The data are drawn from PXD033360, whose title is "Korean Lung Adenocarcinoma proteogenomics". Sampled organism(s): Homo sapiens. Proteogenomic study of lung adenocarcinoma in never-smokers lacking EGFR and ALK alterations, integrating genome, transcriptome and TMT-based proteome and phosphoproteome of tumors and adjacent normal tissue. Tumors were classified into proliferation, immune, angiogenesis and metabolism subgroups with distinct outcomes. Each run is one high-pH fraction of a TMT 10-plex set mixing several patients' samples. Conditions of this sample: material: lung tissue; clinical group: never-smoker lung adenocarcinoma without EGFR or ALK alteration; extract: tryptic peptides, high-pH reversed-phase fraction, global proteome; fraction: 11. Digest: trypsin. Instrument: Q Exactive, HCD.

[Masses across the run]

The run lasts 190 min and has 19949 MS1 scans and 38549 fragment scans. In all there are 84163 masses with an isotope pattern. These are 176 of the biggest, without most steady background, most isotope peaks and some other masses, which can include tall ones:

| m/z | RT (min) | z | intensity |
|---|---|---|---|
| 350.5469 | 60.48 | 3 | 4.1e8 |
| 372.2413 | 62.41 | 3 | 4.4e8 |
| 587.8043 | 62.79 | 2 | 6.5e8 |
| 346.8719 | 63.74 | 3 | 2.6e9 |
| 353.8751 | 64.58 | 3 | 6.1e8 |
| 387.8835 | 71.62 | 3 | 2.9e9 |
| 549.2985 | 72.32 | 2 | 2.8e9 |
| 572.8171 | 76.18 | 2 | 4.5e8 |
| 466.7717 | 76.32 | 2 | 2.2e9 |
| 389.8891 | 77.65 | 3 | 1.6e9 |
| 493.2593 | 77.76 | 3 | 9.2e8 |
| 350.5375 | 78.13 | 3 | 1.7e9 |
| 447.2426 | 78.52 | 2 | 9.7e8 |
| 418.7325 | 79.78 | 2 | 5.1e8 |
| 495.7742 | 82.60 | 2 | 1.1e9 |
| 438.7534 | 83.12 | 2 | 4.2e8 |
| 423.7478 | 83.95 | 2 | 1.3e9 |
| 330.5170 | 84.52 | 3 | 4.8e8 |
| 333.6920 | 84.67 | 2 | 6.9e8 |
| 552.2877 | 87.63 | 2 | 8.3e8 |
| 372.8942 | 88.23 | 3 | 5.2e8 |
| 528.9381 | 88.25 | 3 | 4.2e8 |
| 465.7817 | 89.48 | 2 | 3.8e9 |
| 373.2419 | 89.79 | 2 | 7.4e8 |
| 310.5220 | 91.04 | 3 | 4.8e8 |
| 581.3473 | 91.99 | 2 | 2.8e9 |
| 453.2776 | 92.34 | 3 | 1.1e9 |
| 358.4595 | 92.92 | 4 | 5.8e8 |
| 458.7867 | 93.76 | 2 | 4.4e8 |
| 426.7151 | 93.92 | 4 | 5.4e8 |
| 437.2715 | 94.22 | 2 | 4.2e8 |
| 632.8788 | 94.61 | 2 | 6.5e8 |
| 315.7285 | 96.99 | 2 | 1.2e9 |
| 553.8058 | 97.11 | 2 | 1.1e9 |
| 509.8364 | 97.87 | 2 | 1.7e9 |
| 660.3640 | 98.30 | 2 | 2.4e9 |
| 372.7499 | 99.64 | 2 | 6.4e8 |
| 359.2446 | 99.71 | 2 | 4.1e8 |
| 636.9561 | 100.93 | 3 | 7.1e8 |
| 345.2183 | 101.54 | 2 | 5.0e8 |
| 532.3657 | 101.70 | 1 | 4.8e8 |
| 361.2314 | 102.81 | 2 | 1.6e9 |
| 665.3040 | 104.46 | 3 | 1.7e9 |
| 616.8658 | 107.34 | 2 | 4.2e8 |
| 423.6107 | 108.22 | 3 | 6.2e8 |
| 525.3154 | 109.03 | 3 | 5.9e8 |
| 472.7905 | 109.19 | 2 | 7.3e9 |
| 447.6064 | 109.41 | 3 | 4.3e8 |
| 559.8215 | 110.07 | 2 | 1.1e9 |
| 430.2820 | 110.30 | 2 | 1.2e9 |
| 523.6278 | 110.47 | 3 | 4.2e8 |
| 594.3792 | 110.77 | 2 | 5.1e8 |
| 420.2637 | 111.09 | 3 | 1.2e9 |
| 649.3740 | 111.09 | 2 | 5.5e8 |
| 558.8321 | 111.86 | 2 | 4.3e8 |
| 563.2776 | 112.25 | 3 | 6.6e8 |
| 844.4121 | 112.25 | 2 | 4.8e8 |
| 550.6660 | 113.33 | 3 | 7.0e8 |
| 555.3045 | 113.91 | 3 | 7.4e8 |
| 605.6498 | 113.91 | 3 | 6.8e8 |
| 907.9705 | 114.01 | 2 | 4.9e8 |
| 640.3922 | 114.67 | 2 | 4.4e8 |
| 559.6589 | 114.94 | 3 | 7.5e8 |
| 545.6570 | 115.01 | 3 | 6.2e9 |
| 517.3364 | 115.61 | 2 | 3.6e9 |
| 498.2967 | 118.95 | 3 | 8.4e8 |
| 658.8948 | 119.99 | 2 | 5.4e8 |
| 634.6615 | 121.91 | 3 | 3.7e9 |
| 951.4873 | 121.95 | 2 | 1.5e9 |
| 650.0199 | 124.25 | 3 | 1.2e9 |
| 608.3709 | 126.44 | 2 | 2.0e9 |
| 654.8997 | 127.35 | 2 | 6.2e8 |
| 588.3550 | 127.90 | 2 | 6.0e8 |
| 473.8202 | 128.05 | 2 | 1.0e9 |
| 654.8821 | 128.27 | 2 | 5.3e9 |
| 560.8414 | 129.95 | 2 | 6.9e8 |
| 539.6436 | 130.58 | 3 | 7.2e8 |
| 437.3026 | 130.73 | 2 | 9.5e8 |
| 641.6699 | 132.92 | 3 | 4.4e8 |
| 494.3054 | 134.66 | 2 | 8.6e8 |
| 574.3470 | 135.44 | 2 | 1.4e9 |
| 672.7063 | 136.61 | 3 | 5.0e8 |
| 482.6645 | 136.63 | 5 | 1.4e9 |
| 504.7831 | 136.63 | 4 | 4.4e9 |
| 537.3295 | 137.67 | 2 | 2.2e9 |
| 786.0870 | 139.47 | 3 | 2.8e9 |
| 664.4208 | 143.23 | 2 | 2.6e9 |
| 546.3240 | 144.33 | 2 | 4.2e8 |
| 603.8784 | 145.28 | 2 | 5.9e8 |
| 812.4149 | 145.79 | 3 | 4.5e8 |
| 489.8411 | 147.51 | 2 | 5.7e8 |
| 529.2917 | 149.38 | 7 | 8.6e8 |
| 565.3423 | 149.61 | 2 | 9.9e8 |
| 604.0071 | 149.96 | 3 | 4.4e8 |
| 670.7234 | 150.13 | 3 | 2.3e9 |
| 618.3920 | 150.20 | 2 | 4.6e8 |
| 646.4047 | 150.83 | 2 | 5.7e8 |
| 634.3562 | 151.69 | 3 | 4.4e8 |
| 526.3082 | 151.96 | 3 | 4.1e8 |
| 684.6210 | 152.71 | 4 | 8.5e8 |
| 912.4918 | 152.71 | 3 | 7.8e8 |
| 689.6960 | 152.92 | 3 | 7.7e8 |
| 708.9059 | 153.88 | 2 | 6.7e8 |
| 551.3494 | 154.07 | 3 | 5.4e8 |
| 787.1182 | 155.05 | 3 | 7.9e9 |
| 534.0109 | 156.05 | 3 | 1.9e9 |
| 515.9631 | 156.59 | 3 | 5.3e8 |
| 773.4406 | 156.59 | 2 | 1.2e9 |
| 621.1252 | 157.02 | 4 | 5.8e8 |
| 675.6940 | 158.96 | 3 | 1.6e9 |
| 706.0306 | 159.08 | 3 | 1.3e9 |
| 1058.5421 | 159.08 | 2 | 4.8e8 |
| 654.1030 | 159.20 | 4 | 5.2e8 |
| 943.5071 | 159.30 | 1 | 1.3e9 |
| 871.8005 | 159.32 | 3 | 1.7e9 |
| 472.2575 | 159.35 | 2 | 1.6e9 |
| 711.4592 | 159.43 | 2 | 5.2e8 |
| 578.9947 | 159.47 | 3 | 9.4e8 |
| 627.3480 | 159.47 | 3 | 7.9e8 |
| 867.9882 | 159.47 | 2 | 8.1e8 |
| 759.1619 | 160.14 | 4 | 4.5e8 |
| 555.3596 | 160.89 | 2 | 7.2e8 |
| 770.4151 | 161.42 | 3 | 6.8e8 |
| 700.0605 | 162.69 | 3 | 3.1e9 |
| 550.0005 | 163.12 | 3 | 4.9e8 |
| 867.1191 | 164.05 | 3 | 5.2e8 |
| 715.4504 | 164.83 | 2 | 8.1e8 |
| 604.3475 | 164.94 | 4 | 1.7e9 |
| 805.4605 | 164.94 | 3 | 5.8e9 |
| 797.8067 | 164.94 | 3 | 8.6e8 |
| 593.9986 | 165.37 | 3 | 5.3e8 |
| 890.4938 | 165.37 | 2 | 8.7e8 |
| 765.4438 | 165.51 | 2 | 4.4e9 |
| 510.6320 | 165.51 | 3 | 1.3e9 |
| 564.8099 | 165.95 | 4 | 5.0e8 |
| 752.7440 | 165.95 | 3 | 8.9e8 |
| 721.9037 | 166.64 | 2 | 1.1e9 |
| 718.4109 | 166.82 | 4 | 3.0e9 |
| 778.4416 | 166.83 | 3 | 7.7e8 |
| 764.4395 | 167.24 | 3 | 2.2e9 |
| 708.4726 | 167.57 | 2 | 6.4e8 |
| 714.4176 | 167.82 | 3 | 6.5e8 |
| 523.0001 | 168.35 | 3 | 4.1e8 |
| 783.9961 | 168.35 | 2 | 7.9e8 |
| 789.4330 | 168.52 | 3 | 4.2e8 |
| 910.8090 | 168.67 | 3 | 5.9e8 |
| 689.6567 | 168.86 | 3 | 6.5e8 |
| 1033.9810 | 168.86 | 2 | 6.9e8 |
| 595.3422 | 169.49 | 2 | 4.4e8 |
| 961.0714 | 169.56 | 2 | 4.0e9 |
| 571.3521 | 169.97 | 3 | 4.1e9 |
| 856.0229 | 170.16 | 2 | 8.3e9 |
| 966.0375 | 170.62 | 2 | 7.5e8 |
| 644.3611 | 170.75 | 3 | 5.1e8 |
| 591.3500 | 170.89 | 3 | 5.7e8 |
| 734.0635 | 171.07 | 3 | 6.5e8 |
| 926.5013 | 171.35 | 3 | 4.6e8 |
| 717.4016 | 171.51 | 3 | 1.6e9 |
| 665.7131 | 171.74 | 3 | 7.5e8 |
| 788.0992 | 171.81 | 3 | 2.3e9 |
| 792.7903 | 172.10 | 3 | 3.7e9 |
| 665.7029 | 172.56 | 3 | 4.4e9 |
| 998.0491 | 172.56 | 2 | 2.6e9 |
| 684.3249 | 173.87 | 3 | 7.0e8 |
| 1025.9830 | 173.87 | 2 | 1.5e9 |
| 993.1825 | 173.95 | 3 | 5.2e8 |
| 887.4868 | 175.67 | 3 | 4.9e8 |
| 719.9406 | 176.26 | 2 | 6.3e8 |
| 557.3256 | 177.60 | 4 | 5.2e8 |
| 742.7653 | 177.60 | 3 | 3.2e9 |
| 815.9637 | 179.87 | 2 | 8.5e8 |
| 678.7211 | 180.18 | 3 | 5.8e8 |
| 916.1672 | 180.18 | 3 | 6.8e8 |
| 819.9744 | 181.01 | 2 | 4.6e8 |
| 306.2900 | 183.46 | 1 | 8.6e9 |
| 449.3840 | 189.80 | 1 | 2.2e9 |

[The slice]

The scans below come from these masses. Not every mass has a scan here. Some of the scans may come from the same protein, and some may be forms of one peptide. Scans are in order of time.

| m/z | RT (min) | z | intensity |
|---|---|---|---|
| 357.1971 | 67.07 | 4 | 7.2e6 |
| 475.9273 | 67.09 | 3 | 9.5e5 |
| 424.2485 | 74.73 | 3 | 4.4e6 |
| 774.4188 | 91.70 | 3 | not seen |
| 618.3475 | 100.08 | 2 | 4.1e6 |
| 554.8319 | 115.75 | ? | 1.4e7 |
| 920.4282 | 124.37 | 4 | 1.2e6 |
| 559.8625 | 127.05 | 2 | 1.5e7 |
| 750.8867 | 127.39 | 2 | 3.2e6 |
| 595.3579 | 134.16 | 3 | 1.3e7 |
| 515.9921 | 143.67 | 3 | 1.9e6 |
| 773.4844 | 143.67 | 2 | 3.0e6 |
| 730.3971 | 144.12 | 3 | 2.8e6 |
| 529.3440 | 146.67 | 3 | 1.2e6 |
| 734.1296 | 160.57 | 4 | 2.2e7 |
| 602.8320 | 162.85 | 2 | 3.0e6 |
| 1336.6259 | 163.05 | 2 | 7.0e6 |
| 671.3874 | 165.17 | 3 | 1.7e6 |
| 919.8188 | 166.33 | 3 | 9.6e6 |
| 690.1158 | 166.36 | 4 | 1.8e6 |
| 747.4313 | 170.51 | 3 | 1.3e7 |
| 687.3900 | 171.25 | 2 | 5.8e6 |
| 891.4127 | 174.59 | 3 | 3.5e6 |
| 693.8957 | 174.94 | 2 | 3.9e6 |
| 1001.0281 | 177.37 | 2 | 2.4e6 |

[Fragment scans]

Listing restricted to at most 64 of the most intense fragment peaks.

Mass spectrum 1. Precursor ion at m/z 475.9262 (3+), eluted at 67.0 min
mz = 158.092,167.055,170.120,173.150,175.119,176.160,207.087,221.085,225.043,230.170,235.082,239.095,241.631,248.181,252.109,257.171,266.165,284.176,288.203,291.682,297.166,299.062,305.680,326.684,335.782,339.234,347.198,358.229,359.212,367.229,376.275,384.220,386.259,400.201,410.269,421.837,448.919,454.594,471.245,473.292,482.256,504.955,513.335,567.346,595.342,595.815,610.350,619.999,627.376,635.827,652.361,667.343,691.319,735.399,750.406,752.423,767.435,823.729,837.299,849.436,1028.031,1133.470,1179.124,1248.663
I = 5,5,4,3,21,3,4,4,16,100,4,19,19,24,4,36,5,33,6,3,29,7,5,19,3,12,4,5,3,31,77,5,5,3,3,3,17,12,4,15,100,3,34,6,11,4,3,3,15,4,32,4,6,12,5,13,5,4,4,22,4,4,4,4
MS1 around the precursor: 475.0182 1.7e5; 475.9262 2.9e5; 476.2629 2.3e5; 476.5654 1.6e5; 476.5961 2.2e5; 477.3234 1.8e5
Interpreted peaks: {"230.170": "cleaved tag", "241.631": "b_2^2", "252.109": "int NH", "257.171": "y_2^2", "305.680": "y_3-17^2", "326.684": "b_4^2", "339.234": "a_1", "367.229": "b_1", "376.275": "y_1", "400.201": "b_5^2", "454.594": "prec-64^3", "482.256": "b_2", "513.335": "y_2", "567.346": "a_3", "595.342": "b_3", "610.350": "y_3-17", "627.376": "y_3", "652.361": "b_4", "735.399": "b_5-64", "767.435": "y_5-64", "849.436": "b_6-64"}
Proposed peptide: (tmt)-HDIGM(ox)NHK(tmt)
Confidence: 99%
Could also be: none
Protein: Protein NDRG1 (NDRG1, Q92597)

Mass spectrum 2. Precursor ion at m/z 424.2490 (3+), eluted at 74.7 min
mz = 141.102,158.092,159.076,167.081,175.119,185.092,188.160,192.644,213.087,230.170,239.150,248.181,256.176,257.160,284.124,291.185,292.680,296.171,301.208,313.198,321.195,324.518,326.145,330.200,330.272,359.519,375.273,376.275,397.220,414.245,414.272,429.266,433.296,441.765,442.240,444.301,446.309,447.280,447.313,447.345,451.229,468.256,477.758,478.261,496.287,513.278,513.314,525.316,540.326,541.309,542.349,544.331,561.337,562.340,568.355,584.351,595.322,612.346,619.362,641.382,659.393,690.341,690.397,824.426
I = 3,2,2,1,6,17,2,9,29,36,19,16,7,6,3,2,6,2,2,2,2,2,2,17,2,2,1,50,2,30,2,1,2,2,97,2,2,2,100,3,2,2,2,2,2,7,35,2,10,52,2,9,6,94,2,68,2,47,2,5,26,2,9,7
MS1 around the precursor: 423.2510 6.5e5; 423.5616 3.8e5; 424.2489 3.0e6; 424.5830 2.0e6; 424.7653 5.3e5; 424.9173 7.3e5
Interpreted peaks: {"185.092": "int PD-28", "213.087": "int PD", "230.170": "cleaved tag", "239.150": "b_2-17", "256.176": "b_2", "284.124": "int APD", "296.171": "b_3-17", "313.198": "b_3", "321.195": "y_4-18^2", "330.200": "y_4^2", "376.275": "y_1", "414.245": "a_4", "442.240": "b_4", "447.313": "y_2", "513.314": "a_5", "541.309": "b_5", "544.331": "y_3-18", "562.340": "y_3", "584.351": "a_6", "595.322": "b_6-17", "612.346": "b_6", "641.382": "y_4-18", "659.393": "y_4", "824.426": "b_8"}
Proposed peptide: VRGEVAPDAK(tmt)
Confidence: 99%
Could also be: none
Protein: Galectin-1 (LGALS1, P09382)

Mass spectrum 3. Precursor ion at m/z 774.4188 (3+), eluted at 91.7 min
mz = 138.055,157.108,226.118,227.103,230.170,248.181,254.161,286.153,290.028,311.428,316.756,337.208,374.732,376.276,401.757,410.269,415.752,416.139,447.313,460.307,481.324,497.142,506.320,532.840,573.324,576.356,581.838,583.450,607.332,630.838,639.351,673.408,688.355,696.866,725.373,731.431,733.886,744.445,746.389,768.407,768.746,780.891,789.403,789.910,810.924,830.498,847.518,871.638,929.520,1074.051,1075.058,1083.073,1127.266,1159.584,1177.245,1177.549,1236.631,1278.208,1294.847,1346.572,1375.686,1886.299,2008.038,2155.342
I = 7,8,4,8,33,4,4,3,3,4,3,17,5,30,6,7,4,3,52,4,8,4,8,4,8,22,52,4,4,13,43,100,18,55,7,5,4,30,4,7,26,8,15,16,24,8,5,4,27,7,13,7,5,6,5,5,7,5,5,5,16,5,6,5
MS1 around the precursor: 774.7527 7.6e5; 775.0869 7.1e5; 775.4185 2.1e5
Interpreted peaks: {"226.118": "int PQ", "227.103": "int PE", "230.170": "cleaved tag", "254.161": "b_2", "337.208": "y_4^2", "374.732": "b_6^2", "376.276": "y_1", "415.752": "b_7-17^2", "416.139": "int DDGQ", "447.313": "y_2", "506.320": "b_4-17", "573.324": "b_10-17^2", "576.356": "y_3", "581.838": "b_10^2", "630.838": "b_11-17^2", "639.351": "b_11^2", "673.408": "y_4", "688.355": "b_12-17^2", "696.866": "b_12^2", "725.373": "b_13^2", "731.431": "b_6-17", "744.445": "y_5", "768.407": "prec-18^3", "768.746": "prec-17^3", "780.891": "b_14-17^2", "789.403": "b_14^2", "789.910": "b_14^2 iso1", "830.498": "b_7-17", "847.518": "b_7", "929.520": "y_7", "1083.073": "y_18^2", "1159.584": "y_9", "1375.686": "b_12-17"}
Proposed peptide: RPLRPQVVTDDDGQAPEAK(tmt)
Confidence: 99%
Could also be: none
Protein: Adipocyte plasma membrane-associated protein (APMAP, Q9HDC9)

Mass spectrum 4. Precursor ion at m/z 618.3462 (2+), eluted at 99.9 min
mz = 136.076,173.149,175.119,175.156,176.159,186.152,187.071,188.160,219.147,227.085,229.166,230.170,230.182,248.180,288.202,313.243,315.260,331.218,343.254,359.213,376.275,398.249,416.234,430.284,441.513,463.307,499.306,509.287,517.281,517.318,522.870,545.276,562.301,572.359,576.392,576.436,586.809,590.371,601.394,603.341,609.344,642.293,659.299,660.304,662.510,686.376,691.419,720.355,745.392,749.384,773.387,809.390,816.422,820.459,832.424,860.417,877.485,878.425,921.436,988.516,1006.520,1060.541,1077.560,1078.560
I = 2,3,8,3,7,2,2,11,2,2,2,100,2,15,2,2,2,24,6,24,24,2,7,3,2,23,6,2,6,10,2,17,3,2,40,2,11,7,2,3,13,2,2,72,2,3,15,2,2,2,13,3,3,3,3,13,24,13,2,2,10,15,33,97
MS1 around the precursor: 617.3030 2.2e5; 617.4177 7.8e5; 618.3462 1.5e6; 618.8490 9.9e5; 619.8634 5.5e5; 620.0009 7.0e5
Interpreted peaks: {"187.071": "int GE", "230.170": "cleaved tag", "331.218": "a_1", "359.213": "b_1", "376.275": "y_1", "416.234": "b_2", "463.307": "y_2", "517.281": "a_3", "545.276": "b_3", "576.392": "y_3", "609.344": "prec-18^2", "642.293": "b_4-18", "660.304": "b_4", "691.419": "y_4", "745.392": "a_5", "773.387": "b_5", "820.459": "y_5", "832.424": "a_6", "860.417": "b_6", "877.485": "y_6"}
Proposed peptide: (tmt)-EGEDLSK(tmt)
Confidence: 99%
Could also be: none
Protein: Desmoglein-2 (DSG2, Q14126) (or a close relative)

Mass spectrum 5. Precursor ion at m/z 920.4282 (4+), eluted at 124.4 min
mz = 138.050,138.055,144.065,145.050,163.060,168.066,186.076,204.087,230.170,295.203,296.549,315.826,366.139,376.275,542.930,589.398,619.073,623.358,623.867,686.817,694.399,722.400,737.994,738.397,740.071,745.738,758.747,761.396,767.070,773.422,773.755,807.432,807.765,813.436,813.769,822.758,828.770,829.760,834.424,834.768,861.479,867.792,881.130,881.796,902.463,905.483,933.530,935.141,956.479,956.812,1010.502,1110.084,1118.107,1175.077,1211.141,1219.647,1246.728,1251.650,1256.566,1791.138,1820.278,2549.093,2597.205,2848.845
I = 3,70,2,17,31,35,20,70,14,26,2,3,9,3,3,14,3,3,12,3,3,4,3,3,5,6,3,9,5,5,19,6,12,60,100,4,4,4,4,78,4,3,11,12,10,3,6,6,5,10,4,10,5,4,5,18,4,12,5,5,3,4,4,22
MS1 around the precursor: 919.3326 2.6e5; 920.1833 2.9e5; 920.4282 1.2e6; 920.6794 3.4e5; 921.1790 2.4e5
Interpreted peaks: {"138.055": "ox HexNAc fragment", "144.065": "ox HexNAc fragment", "168.066": "ox HexNAc-2H2O", "186.076": "ox HexNAc-H2O", "204.087": "ox HexNAc", "230.170": "cleaved tag", "295.203": "y_3^2", "366.139": "ox HexHexNAc", "376.275": "y_1", "589.398": "y_3", "623.867": "y_9^2", "738.397": "y_11^2", "767.070": "Y0^3", "834.768": "Y1^3", "861.479": "y_13^2", "902.463": "Y2^3", "933.530": "y_6", "956.479": "Y3^3", "956.812": "Y3^3 iso1", "1010.502": "Y4^3", "1246.728": "y_9", "1251.650": "Y1^2"}
Proposed peptide: (tmt)-N(HexNAc2Hex6)M(ox)SFVNDLTVTQDGRK(tmt) isolated at M+1
Confidence: 90%
Could also be: none
Protein: Adipocyte plasma membrane-associated protein (APMAP, Q9HDC9)

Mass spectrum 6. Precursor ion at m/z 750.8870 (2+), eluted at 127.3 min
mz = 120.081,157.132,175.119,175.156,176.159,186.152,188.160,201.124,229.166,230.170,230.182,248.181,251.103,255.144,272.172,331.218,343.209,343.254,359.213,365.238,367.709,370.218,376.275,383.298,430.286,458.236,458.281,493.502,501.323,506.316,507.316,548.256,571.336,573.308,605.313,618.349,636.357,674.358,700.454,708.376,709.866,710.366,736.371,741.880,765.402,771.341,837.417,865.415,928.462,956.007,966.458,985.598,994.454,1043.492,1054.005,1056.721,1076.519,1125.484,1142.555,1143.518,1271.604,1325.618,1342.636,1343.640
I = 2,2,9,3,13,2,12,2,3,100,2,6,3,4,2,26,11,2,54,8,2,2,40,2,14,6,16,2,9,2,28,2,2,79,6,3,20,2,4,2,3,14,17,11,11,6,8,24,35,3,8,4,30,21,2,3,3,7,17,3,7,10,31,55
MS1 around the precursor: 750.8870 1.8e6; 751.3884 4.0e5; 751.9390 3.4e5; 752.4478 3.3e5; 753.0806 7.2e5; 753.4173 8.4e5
Interpreted peaks: {"230.170": "cleaved tag", "331.218": "a_1", "359.213": "b_1", "376.275": "y_1", "430.286": "a_2", "458.281": "b_2", "507.316": "y_2", "573.308": "b_3", "618.349": "y_3-18", "636.357": "y_3", "708.376": "a_4", "736.371": "b_4", "741.880": "prec-18^2", "765.402": "y_4", "837.417": "a_5", "865.415": "b_5", "928.462": "y_5", "966.458": "a_6", "994.454": "b_6", "1043.492": "y_6", "1142.555": "y_7"}
Proposed peptide: (tmt)-EVDYEEMK(tmt)
Confidence: 99%
Could also be: none
Protein: Desmoglein-2 (DSG2, Q14126)

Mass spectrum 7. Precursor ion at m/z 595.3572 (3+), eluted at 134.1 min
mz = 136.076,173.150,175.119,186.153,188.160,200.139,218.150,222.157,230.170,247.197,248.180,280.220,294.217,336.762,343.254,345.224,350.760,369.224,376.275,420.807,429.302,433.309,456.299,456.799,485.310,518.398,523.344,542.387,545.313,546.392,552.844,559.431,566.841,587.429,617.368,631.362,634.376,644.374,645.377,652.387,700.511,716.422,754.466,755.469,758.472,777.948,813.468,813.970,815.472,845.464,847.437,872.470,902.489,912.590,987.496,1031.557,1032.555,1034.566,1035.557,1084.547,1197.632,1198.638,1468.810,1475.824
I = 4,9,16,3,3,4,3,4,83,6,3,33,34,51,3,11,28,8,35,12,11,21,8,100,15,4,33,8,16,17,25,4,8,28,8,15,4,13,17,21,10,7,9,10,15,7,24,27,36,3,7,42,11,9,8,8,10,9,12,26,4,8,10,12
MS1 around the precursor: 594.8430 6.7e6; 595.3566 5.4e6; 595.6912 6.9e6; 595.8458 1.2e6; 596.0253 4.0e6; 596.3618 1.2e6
Interpreted peaks: {"136.076": "imm Y", "230.170": "cleaved tag", "294.217": "b_1^2", "350.760": "b_2^2", "376.275": "y_1", "456.799": "b_4^2", "485.310": "b_5^2", "523.344": "y_2", "559.431": "a_1", "566.841": "b_6^2", "587.429": "b_1", "631.362": "b_7^2", "634.376": "y_3-18", "652.387": "y_3", "700.511": "b_2", "872.470": "y_5", "912.590": "b_4", "987.496": "y_6", "1084.547": "y_7", "1197.632": "y_8"}
Proposed peptide: (tmt)-K(tmt)LPDGYEFK(tmt)
Confidence: 99%
Could also be: none
Protein: Galectin-1 (LGALS1, P09382)

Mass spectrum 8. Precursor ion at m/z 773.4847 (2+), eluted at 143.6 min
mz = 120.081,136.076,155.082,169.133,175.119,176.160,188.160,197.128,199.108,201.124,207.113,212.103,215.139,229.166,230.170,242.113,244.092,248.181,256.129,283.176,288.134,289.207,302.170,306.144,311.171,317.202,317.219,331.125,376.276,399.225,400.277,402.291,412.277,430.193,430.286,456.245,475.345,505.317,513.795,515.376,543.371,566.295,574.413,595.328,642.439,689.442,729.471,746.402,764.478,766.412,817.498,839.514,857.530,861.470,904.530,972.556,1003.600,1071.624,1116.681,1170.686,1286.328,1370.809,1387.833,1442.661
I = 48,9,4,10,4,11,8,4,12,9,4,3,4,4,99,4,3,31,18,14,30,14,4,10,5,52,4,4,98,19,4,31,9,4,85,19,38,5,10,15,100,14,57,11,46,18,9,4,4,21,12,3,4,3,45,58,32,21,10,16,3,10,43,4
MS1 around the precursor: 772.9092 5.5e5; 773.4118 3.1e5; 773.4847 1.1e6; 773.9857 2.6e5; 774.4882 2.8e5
Interpreted peaks: {"230.170": "cleaved tag", "244.092": "int QD", "289.207": "a_1", "317.202": "b_1", "331.125": "int SQD", "376.276": "y_1", "402.291": "a_2", "412.277": "b_2-18", "430.193": "int VSQD", "430.286": "b_2", "475.345": "y_2", "515.376": "a_3", "543.371": "b_3", "574.413": "y_3", "642.439": "b_4", "689.442": "y_4", "729.471": "b_5", "764.478": "prec-18^2", "817.498": "y_5", "839.514": "b_6-18", "857.530": "b_6", "904.530": "y_6", "972.556": "b_7", "1003.600": "y_7", "1071.624": "b_8", "1116.681": "y_8", "1170.686": "b_9"}
Proposed peptide: (tmt)-SLIVSQDVVK(tmt)
Confidence: 99%
Could also be: none
Protein: BPI fold-containing family B member 1 (BPIFB1, Q8TDL5)

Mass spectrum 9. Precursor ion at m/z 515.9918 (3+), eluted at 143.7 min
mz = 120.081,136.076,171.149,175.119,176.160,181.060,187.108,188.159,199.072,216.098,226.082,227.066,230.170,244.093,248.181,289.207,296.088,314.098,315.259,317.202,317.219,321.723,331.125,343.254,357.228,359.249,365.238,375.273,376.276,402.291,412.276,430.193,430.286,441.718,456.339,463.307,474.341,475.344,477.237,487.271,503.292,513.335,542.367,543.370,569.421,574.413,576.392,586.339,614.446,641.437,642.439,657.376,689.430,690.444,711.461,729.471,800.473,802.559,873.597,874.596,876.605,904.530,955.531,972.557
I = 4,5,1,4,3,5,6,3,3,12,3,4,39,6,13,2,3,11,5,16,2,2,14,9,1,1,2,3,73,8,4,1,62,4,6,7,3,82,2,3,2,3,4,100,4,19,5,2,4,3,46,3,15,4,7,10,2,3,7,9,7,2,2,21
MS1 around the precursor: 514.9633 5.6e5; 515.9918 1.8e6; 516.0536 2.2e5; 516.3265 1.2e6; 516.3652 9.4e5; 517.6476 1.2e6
Same neutral mass as scan 8, at another charge and at about the same time. The peaks in common include scan 8's b_3, b_4, b_5, b_7, y_1, y_2, y_3 and y_6.
Interpreted peaks: {"187.108": "int VS", "216.098": "int SQ", "230.170": "cleaved tag", "244.093": "int QD", "289.207": "a_1", "317.202": "b_1", "331.125": "int SQD", "359.249": "y_1-17", "376.276": "y_1", "402.291": "a_2", "412.276": "b_2-18", "430.193": "int VSQD", "430.286": "b_2", "475.344": "y_2", "543.370": "b_3", "574.413": "y_3", "614.446": "a_4", "642.439": "b_4", "711.461": "b_5-18", "729.471": "b_5", "800.473": "y_5-17", "904.530": "y_6", "955.531": "b_7-17", "972.557": "b_7"}
Proposed peptide: (tmt)-SLIVSQDVVK(tmt)
Confidence: 99%
Could also be: none
Protein: BPI fold-containing family B member 1 (BPIFB1, Q8TDL5)

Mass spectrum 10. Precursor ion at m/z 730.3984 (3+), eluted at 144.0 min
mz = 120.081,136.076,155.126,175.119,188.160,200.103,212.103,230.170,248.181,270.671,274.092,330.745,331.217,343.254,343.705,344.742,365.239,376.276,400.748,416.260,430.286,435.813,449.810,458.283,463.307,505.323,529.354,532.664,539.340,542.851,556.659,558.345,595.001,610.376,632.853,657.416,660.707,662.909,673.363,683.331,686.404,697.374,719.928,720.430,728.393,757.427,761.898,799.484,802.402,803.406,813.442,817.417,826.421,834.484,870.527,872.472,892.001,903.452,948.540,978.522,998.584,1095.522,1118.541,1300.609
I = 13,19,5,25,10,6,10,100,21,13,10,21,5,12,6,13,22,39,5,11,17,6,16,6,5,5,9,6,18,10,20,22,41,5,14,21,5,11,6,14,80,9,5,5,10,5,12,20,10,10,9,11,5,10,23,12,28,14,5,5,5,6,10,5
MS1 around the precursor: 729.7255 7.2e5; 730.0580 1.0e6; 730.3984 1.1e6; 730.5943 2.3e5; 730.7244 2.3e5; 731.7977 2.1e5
Interpreted peaks: {"175.119": "y_1", "230.170": "cleaved tag", "343.254": "b_1", "416.260": "y_3", "430.286": "b_2", "558.345": "b_3", "673.363": "y_5", "686.404": "b_4", "799.484": "b_5", "802.402": "y_6", "803.406": "y_6 iso1", "870.527": "b_6", "903.452": "y_7", "998.584": "b_7", "1118.541": "y_9", "1300.609": "y_11-17"}
Proposed peptide: (tmt)-LSQQLAQASQTEQELQR isolated at M+2
Confidence: 90%
Could also be: none
Protein: BICD family-like cargo adapter 2 (BICDL2, A1A5D9)

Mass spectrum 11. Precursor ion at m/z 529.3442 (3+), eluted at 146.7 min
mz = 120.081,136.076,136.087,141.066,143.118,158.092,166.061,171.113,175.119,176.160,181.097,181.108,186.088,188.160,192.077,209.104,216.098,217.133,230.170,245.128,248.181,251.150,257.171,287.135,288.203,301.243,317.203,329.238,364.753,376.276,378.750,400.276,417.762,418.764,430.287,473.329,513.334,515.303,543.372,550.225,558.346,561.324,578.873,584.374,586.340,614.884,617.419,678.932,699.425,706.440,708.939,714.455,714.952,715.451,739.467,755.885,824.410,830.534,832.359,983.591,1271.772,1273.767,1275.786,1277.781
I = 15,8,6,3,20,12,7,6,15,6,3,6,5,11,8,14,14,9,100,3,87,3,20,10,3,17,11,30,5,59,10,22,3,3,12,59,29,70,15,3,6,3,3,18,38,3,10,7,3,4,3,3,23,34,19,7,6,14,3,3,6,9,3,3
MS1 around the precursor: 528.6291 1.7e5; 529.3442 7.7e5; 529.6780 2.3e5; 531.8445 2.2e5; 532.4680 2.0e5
Interpreted peaks: {"120.081": "imm F", "230.170": "cleaved tag", "317.203": "b_1", "376.276": "y_1", "378.750": "b_5^2", "418.764": "b_6-17^2", "430.287": "b_2", "473.329": "y_2", "543.372": "b_3", "578.873": "y_8^2", "739.467": "b_5-17", "830.534": "y_5", "983.591": "b_7-17"}
Proposed peptide: (tmt)-SLLGRPFLPK(tmt)
Confidence: 99%
Could also be: none
Protein: Prickle-like protein 2 (PRICKLE2, Q7Z3G6)

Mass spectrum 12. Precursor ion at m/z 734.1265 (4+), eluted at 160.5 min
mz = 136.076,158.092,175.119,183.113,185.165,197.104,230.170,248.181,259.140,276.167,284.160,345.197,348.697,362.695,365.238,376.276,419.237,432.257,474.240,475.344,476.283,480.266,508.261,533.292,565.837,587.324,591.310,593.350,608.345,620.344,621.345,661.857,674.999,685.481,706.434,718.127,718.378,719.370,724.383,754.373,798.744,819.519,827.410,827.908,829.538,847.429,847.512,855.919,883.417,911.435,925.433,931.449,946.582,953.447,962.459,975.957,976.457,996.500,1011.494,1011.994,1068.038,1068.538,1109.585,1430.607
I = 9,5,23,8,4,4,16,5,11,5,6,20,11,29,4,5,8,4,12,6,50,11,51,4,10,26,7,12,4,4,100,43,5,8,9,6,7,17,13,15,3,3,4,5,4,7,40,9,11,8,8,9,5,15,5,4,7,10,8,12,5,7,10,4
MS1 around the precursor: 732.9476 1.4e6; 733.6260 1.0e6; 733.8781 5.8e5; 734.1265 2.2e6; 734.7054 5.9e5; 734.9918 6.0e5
Interpreted peaks: {"136.076": "imm Y", "158.092": "y_1-17", "175.119": "y_1", "230.170": "cleaved tag", "259.140": "y_2-17", "276.167": "y_2", "345.197": "b_1", "476.283": "y_4", "480.266": "a_2", "508.261": "b_2", "591.310": "y_5", "593.350": "a_3", "621.345": "b_3", "661.857": "y_11^2", "719.370": "y_12^2", "754.373": "y_6", "819.519": "a_5", "827.410": "y_14^2", "827.908": "y_14^2 iso1", "847.512": "b_5", "855.919": "y_15^2", "883.417": "y_7", "911.435": "y_16-18^2", "946.582": "b_6", "996.500": "y_8", "1109.585": "y_9"}
Proposed peptide: (tmt)-DYLLLVM(ox)EGTDDGRLLEYDTVTR isolated at M+1
Confidence: 99%
Could also be: none
Protein: Adipocyte plasma membrane-associated protein (APMAP, Q9HDC9)

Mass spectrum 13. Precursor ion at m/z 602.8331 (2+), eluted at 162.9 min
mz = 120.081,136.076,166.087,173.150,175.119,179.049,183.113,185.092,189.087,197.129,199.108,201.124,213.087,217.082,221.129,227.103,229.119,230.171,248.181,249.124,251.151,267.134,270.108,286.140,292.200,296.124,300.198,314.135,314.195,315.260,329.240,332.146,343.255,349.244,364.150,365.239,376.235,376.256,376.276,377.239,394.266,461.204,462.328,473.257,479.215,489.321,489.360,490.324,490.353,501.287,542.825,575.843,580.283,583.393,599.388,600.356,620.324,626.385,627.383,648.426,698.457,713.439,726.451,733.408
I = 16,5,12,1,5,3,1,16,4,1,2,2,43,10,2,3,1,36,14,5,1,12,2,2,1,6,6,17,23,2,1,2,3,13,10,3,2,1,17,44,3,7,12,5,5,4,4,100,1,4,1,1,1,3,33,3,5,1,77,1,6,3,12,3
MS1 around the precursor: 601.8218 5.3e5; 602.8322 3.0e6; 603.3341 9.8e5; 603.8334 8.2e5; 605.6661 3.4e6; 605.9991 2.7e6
Interpreted peaks: {"120.081": "imm F", "166.087": "y_1", "185.092": "int PD-28", "189.087": "int DT-28", "197.129": "int VP", "213.087": "int PD", "217.082": "int DT", "230.171": "cleaved tag", "249.124": "y_2-18", "251.151": "int LH", "267.134": "y_2", "296.124": "int PDT-18", "314.135": "int PDT", "349.244": "a_1", "364.150": "y_3-18", "377.239": "b_1", "461.204": "y_4-18", "462.328": "a_2", "479.215": "y_4", "490.324": "b_2", "599.388": "a_3", "627.383": "b_3", "698.457": "a_4", "726.451": "b_4"}
Proposed peptide: (tmt)-FLHVPDTF
Confidence: 99%
Could also be: none
Protein: Inter-alpha-trypsin inhibitor heavy chain H2 (ITIH2, P19823)

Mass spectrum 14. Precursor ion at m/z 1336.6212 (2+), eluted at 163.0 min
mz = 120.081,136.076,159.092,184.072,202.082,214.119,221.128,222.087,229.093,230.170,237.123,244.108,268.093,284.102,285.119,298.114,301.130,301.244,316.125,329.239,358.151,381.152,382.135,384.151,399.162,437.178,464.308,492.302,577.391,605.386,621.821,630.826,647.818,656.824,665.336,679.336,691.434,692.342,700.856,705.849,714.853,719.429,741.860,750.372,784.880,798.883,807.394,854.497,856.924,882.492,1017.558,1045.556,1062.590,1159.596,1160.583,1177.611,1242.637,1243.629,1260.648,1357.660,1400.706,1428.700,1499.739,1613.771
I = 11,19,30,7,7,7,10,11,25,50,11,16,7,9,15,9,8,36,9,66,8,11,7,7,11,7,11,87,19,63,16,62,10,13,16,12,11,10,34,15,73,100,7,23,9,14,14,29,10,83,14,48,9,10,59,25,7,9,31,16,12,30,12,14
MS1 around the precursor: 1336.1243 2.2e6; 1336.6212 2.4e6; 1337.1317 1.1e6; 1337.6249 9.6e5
Interpreted peaks: {"120.081": "imm F", "136.076": "imm Y", "159.092": "imm W", "184.072": "int NS-18", "202.082": "int NS", "214.119": "int NV", "229.093": "int NN", "230.170": "cleaved tag", "237.123": "y_2", "244.108": "int GW", "298.114": "int NNS-18", "301.130": "int WN", "301.244": "a_1", "316.125": "int NNS", "329.239": "b_1", "358.151": "int GWN", "464.308": "a_2", "492.302": "b_2", "577.391": "a_3", "605.386": "b_3", "691.434": "a_4", "719.429": "b_4", "854.497": "a_5", "882.492": "b_5", "1017.558": "a_6", "1045.556": "b_6", "1160.583": "b_7", "1357.660": "b_9-64", "1428.700": "b_10-64", "1499.739": "b_11-64", "1613.771": "b_12-64"}
Proposed peptide: (tmt)-VYINYYDM(ox)NAANVGWNNSTFA
Confidence: 90%
Could also be: none
Protein: Macrophage migration inhibitory factor (MIF, P14174)

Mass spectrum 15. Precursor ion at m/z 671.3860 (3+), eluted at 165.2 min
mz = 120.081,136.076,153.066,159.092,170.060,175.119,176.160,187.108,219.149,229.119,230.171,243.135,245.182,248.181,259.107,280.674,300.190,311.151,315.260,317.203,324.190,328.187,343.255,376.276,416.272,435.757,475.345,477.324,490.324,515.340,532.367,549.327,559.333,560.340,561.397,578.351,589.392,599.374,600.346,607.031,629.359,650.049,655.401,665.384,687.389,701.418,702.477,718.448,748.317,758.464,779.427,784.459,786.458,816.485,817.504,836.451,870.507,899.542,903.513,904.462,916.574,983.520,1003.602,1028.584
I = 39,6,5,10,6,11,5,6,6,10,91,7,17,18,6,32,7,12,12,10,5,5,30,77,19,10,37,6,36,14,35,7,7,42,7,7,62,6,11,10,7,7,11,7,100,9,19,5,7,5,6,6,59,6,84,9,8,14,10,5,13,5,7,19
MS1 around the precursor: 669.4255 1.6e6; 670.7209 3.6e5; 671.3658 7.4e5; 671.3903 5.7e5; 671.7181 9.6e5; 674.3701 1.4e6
Interpreted peaks: {"120.081": "imm F", "159.092": "imm W", "187.108": "int VS", "229.119": "int ID", "230.171": "cleaved tag", "315.260": "a_1", "328.187": "int VID", "343.255": "b_1", "376.276": "y_1", "475.345": "y_2", "490.324": "b_2", "515.340": "y_3-17", "532.367": "y_3", "561.397": "a_3", "589.392": "b_3", "650.049": "prec-64^3", "665.384": "prec-18^3", "701.418": "y_4-17", "702.477": "b_4", "718.448": "y_4", "817.504": "b_5", "916.574": "b_6", "1003.602": "b_7"}
Proposed peptide: (tmt)-LFVIDVSGSM(ox)WGVK(tmt)
Confidence: 90%
Could also be: none
Protein: Inter-alpha-trypsin inhibitor heavy chain H2 (ITIH2, P19823)

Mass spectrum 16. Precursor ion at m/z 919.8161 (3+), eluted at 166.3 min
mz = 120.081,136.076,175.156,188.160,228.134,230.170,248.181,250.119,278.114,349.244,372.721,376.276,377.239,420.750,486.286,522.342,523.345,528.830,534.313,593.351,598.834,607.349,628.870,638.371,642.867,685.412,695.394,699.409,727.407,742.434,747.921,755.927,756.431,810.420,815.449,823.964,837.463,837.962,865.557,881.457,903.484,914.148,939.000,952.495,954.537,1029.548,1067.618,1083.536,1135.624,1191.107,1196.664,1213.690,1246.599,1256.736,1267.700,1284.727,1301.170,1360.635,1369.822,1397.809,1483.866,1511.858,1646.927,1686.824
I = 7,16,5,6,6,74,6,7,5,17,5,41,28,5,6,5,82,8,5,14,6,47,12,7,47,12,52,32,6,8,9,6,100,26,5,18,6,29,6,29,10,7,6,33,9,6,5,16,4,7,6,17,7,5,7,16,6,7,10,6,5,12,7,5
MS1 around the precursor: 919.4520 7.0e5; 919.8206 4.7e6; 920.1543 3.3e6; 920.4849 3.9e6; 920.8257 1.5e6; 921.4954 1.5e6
Interpreted peaks: {"120.081": "imm F", "136.076": "imm Y", "228.134": "int LN", "230.170": "cleaved tag", "250.119": "int NY-28", "278.114": "int NY", "349.244": "a_1", "372.721": "b_4^2", "376.276": "y_1", "377.239": "b_1", "420.750": "b_5-17^2", "486.286": "b_6^2", "523.345": "y_2", "534.313": "b_7-17^2", "598.834": "b_8-17^2", "607.349": "b_8^2", "638.371": "y_3", "642.867": "b_9^2", "695.394": "y_4", "699.409": "b_10^2", "727.407": "b_4-17", "747.921": "b_11-17^2", "756.431": "b_11^2", "810.420": "y_5", "837.962": "b_12^2", "881.457": "y_6", "903.484": "b_13^2", "914.148": "prec-17^3", "939.000": "b_14^2", "952.495": "y_7", "954.537": "b_6-17", "1067.618": "b_7-17", "1083.536": "y_8", "1191.107": "y_19^2", "1196.664": "b_8-17", "1213.690": "b_8", "1246.599": "y_9", "1256.736": "a_9", "1267.700": "b_9-17", "1284.727": "b_9", "1360.635": "y_10", "1369.822": "a_10", "1397.809": "b_10", "1483.866": "a_11", "1511.858": "b_11"}
Proposed peptide: (tmt)-FPNRLNLEAINYMAADGDFK(tmt)
Confidence: 99%
Could also be: none
Protein: Galectin-1 (LGALS1, P09382)

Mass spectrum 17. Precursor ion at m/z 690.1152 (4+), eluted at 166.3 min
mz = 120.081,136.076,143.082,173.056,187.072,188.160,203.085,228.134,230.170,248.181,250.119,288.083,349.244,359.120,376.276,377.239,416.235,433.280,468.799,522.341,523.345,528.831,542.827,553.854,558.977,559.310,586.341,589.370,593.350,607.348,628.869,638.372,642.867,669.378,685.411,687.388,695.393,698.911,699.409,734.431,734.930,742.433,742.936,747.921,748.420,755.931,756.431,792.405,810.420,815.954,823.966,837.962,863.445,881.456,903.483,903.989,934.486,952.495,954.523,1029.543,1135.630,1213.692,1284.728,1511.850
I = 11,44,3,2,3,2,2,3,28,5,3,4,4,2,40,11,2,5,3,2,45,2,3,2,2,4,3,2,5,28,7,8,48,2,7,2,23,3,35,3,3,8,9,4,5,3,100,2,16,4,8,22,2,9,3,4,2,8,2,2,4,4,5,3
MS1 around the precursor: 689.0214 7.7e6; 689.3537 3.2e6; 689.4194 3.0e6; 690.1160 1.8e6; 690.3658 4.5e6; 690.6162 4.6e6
The same neutral mass as scan 16, in a different charge state and at about the same time. Shared peaks include that scan's b_13^2, y_1, y_2, y_3, y_4, y_5, y_6 and y_7.
Interpreted peaks: {"120.081": "imm F", "136.076": "imm Y", "143.082": "int AA", "173.056": "int DG", "187.072": "int AD", "203.085": "int MA", "228.134": "int LN", "230.170": "cleaved tag", "288.083": "int DGD", "349.244": "a_1", "359.120": "int ADGD", "376.276": "y_1", "377.239": "b_1", "523.345": "y_2", "542.827": "b_7^2", "607.348": "b_8^2", "638.372": "y_3", "642.867": "b_9^2", "695.393": "y_4", "699.409": "b_10^2", "747.921": "b_11-17^2", "748.420": "b_11-17^2 iso1", "756.431": "b_11^2", "792.405": "y_5-18", "810.420": "y_5", "837.962": "b_12^2", "863.445": "y_6-18", "881.456": "y_6", "903.483": "b_13^2", "903.989": "b_13^2 iso1", "934.486": "y_7-18", "952.495": "y_7", "1213.692": "b_8", "1284.728": "b_9", "1511.850": "b_11"}
Proposed peptide: (tmt)-FPNRLNLEAINYMAADGDFK(tmt)
Confidence: 99%
Could also be: none
Protein: Galectin-1 (LGALS1, P09382)

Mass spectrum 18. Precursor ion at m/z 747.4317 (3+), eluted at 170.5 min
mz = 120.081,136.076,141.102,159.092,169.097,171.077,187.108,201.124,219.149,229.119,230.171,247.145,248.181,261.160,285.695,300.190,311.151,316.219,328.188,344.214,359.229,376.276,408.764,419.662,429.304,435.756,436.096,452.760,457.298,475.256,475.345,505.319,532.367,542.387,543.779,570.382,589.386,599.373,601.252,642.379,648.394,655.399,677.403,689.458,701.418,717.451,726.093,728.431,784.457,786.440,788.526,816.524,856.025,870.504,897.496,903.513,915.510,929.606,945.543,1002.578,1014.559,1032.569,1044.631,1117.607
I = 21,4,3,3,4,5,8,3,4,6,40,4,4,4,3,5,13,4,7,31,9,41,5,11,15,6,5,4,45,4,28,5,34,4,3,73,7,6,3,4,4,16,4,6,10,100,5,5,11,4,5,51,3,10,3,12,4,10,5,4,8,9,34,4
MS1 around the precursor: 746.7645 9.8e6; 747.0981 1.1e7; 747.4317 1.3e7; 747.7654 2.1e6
Interpreted peaks: {"120.081": "imm F", "159.092": "imm W", "169.097": "int VS-18", "187.108": "int VS", "201.124": "int ID-28", "219.149": "int FV-28", "229.119": "int ID", "230.171": "cleaved tag", "247.145": "int FV", "261.160": "int LF", "316.219": "a_1", "328.188": "int VID", "344.214": "b_1", "376.276": "y_1", "429.304": "a_2", "457.298": "b_2", "475.256": "int FVID", "475.345": "y_2", "532.367": "y_3", "542.387": "a_3", "570.382": "b_3", "689.458": "a_4", "701.418": "y_4-17", "717.451": "b_4", "788.526": "a_5", "816.524": "b_5", "929.606": "b_6", "945.543": "y_7-64", "1032.569": "y_8-64", "1044.631": "b_7"}
Proposed peptide: (tmt)-NILFVIDVSGSM(ox)WGVK(tmt) isolated at M+1
Confidence: 90%
Could also be: none
Protein: Inter-alpha-trypsin inhibitor heavy chain H2 (ITIH2, P19823)

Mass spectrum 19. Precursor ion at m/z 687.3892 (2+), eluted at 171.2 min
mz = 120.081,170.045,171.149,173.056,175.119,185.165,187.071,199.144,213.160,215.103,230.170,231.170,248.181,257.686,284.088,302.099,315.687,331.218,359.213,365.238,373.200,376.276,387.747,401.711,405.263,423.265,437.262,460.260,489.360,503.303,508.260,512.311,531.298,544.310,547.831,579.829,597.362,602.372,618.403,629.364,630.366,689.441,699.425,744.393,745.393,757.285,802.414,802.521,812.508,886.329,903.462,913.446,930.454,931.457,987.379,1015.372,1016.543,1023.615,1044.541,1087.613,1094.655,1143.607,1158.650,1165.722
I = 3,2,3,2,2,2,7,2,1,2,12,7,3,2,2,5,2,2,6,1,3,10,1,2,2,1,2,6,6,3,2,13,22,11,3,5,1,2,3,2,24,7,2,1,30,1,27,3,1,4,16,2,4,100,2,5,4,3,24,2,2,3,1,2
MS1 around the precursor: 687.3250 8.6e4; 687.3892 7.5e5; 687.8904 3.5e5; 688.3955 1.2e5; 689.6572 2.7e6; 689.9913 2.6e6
Interpreted peaks: {"171.149": "int VV-28", "173.056": "int DG", "187.071": "int GE", "199.144": "int VV", "213.160": "y_2-18", "215.103": "int VD", "230.170": "cleaved tag", "231.170": "y_2", "284.088": "int DGE-18", "302.099": "int DGE", "331.218": "a_1", "359.213": "b_1", "460.260": "b_2", "503.303": "a_3", "531.298": "b_3", "602.372": "a_4", "630.366": "b_4", "745.393": "b_5", "802.414": "b_6", "903.462": "a_7", "913.446": "b_7-18", "931.457": "b_7", "1016.543": "a_8", "1044.541": "b_8", "1143.607": "b_9"}
Proposed peptide: (tmt)-ETAVDGELVVL
Confidence: 99%
Could also be: none
Protein: Inter-alpha-trypsin inhibitor heavy chain H2 (ITIH2, P19823)

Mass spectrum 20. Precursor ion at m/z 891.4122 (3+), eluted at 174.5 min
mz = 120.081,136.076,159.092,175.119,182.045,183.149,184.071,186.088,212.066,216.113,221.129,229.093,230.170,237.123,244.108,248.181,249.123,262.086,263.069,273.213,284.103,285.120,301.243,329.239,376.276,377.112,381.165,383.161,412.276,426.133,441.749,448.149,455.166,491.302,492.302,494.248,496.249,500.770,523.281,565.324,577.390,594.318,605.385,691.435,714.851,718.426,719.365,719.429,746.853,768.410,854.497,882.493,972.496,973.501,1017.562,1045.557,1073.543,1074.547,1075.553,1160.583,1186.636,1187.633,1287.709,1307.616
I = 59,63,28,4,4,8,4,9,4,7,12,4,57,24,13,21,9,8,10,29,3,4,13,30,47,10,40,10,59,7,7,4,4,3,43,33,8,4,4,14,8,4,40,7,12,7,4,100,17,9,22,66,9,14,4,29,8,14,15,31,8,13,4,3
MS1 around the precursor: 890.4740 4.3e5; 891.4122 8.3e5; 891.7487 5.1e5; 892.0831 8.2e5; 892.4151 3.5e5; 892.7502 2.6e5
Same neutral mass as scan 14, in a different charge state, but 12 min later. The peaks in common include that scan's b_1, b_2, b_3, b_4, b_5, b_6, b_7 and y_2.
Interpreted peaks: {"120.081": "imm F", "136.076": "imm Y", "159.092": "imm W", "186.088": "int NA", "216.113": "int GW-28", "221.129": "int TF-28", "229.093": "int NN", "230.170": "cleaved tag", "237.123": "y_2", "244.108": "int GW", "249.123": "int TF", "262.086": "int M(ox)N", "263.069": "int DM(ox)", "301.243": "a_1", "329.239": "b_1", "377.112": "int DM(ox)N", "426.133": "int YDM(ox)", "448.149": "int DM(ox)NA", "492.302": "b_2", "577.390": "a_3", "605.385": "b_3", "691.435": "a_4", "719.429": "b_4", "854.497": "a_5", "882.493": "b_5", "1017.562": "a_6", "1045.557": "b_6", "1160.583": "b_7", "1307.616": "b_8"}
Proposed peptide: (tmt)-VYINYYDM(ox)NAANVGWNNSTFA
Confidence: 90%
Could also be: none
Protein: Macrophage migration inhibitory factor (MIF, P14174)

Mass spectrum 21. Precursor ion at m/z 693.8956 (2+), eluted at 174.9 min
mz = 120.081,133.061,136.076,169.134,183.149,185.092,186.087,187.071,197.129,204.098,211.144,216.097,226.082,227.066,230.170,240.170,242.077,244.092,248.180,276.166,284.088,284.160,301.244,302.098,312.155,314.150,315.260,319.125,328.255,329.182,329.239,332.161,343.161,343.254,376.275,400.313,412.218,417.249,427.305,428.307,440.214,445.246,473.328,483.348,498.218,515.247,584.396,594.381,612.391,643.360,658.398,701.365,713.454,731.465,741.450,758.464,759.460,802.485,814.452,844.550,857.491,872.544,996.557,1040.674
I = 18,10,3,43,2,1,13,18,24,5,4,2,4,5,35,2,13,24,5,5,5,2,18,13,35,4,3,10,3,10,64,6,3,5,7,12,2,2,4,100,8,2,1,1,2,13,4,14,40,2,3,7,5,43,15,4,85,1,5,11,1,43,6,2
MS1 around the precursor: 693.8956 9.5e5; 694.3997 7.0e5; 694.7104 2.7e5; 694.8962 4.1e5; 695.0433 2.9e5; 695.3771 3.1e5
Interpreted peaks: {"120.081": "imm F", "169.134": "int VP-28", "183.149": "int LP-28", "185.092": "int PS", "186.087": "y_2-18", "187.071": "y_2-17", "197.129": "int VP", "204.098": "y_2", "211.144": "int LP", "216.097": "int DQ-28", "230.170": "cleaved tag", "244.092": "int DQ", "284.160": "int VPS", "301.244": "a_1", "302.098": "y_3-17", "312.155": "int PVD", "314.150": "int PSF-18", "319.125": "y_3", "329.239": "b_1", "332.161": "int PSF", "343.161": "int VDQ", "400.313": "a_2", "428.307": "b_2", "440.214": "int PVDQ", "445.246": "int PSFL", "498.218": "y_5-17", "515.247": "y_5", "584.396": "a_4", "594.381": "b_4-18", "612.391": "b_4", "731.465": "a_5", "741.450": "b_5-18", "759.460": "b_5", "844.550": "a_6", "872.544": "b_6"}
Proposed peptide: (tmt)-VVPSFLPVDQG
Confidence: 99%
Could also be: none
Protein: Desmoglein-2 (DSG2, Q14126)

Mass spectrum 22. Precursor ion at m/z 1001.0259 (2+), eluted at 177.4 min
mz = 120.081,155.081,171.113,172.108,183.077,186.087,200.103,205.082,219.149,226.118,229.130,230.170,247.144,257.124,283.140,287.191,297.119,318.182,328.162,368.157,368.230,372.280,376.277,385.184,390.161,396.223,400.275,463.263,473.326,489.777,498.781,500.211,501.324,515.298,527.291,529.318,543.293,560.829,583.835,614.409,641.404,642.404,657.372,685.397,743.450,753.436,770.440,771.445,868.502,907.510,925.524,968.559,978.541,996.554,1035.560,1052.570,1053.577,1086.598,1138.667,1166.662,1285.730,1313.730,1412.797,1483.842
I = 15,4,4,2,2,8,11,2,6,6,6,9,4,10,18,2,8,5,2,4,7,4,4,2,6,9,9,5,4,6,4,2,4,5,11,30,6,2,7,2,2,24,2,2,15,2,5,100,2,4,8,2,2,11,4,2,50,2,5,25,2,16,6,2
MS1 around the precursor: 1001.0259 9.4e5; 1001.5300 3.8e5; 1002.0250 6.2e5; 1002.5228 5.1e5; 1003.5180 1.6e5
Interpreted peaks: {"120.081": "imm F", "155.081": "int PG", "171.113": "int GL", "172.108": "int AQ-28", "186.087": "int GAG", "200.103": "int AQ", "205.082": "y_2", "219.149": "int FV-28", "226.118": "int PGA", "230.170": "cleaved tag", "247.144": "int FV", "257.124": "int QAG", "283.140": "int PGAG", "287.191": "b_1", "318.182": "int GLF", "328.162": "int AQAG", "372.280": "a_2", "390.161": "y_5", "396.223": "int PGAGL", "400.275": "b_2", "500.211": "y_6-18", "501.324": "a_3", "529.318": "b_3", "543.293": "int PGAGLF", "614.409": "a_4", "642.404": "b_4", "743.450": "a_5", "753.436": "b_5-18", "771.445": "b_5", "868.502": "b_6", "907.510": "b_7-18", "925.524": "b_7", "968.559": "a_8", "978.541": "b_8-18", "996.554": "b_8", "1035.560": "b_9-18", "1053.577": "b_9", "1138.667": "a_10", "1166.662": "b_10", "1285.730": "a_11", "1313.730": "b_11", "1412.797": "b_12", "1483.842": "b_13"}
Proposed peptide: (tmt)-GLELEPGAGLFVAQAGGAD
Confidence: 99%
Could also be: none
Protein: Collagen alpha-1(XVIII) chain (COL18A1, P39060)

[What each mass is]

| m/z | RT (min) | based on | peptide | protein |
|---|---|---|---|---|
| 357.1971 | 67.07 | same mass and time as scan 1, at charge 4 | (tmt)-HDIGM(ox)NHK(tmt) | NDRG1 |
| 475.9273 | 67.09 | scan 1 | (tmt)-HDIGM(ox)NHK(tmt) | NDRG1 |
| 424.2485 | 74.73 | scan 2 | VRGEVAPDAK(tmt) | LGALS1 |
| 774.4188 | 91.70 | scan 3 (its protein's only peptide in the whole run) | RPLRPQVVTDDDGQAPEAK(tmt) | APMAP (rests on one peptide) |
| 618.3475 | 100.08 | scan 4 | (tmt)-EGEDLSK(tmt) | DSG2 (or a close relative) |
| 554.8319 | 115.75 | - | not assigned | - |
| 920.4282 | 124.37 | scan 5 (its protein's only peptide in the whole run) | (tmt)-N(HexNAc2Hex6)M(ox)SFVNDLTVTQDGRK(tmt) isolated at M+1 | APMAP (rests on one peptide) |
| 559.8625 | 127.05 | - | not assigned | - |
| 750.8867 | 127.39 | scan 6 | (tmt)-EVDYEEMK(tmt) | DSG2 |
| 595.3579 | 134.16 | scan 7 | (tmt)-K(tmt)LPDGYEFK(tmt) | LGALS1 |
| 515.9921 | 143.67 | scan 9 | (tmt)-SLIVSQDVVK(tmt) | BPIFB1 |
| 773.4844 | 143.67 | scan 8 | (tmt)-SLIVSQDVVK(tmt) | BPIFB1 |
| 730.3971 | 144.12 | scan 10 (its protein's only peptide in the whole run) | (tmt)-LSQQLAQASQTEQELQR isolated at M+2 | BICDL2 (rests on one peptide) |
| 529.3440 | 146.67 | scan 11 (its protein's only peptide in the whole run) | (tmt)-SLLGRPFLPK(tmt) | PRICKLE2 (rests on one peptide) |
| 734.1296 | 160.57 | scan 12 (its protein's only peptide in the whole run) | (tmt)-DYLLLVM(ox)EGTDDGRLLEYDTVTR isolated at M+1 | APMAP (rests on one peptide) |
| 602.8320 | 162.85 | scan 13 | (tmt)-FLHVPDTF | ITIH2 |
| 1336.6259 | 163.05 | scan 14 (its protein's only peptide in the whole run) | (tmt)-VYINYYDM(ox)NAANVGWNNSTFA | MIF (rests on one peptide) |
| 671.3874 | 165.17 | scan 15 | (tmt)-LFVIDVSGSM(ox)WGVK(tmt) | ITIH2 |
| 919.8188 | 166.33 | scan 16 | (tmt)-FPNRLNLEAINYMAADGDFK(tmt) | LGALS1 |
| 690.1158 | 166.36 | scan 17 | (tmt)-FPNRLNLEAINYMAADGDFK(tmt) | LGALS1 |
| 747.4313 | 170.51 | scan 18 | (tmt)-NILFVIDVSGSM(ox)WGVK(tmt) isolated at M+1 | ITIH2 |
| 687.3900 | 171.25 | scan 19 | (tmt)-ETAVDGELVVL | ITIH2 |
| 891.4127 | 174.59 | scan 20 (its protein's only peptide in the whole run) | (tmt)-VYINYYDM(ox)NAANVGWNNSTFA | MIF (rests on one peptide) |
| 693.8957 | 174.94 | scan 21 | (tmt)-VVPSFLPVDQG | DSG2 |
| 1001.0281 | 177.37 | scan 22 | (tmt)-GLELEPGAGLFVAQAGGAD | COL18A1 |

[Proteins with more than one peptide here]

- Scans 2, 7, 16 and 17: 3 peptides of Galectin-1 (LGALS1, P09382). These scans cover residues 20-29 and 100-128 of its 135 residues.
- Scans 3, 5 and 12: 3 peptides of Adipocyte plasma membrane-associated protein (APMAP, Q9HDC9). These scans cover residues 11-29, 196-211 and 225-247 of its 416 residues.
- Scans 4, 6 and 21: 3 peptides of Desmoglein-2 (DSG2, Q14126). These scans cover residues 60-66, 339-346 and 668-678 of its 1118 residues. 1 of the peptides could also come from a close relative.
- Scans 13, 15, 18 and 19: 4 peptides of Inter-alpha-trypsin inhibitor heavy chain H2 (ITIH2, P19823). These scans cover residues 223-230, 266-276 and 310-325 of its 946 residues.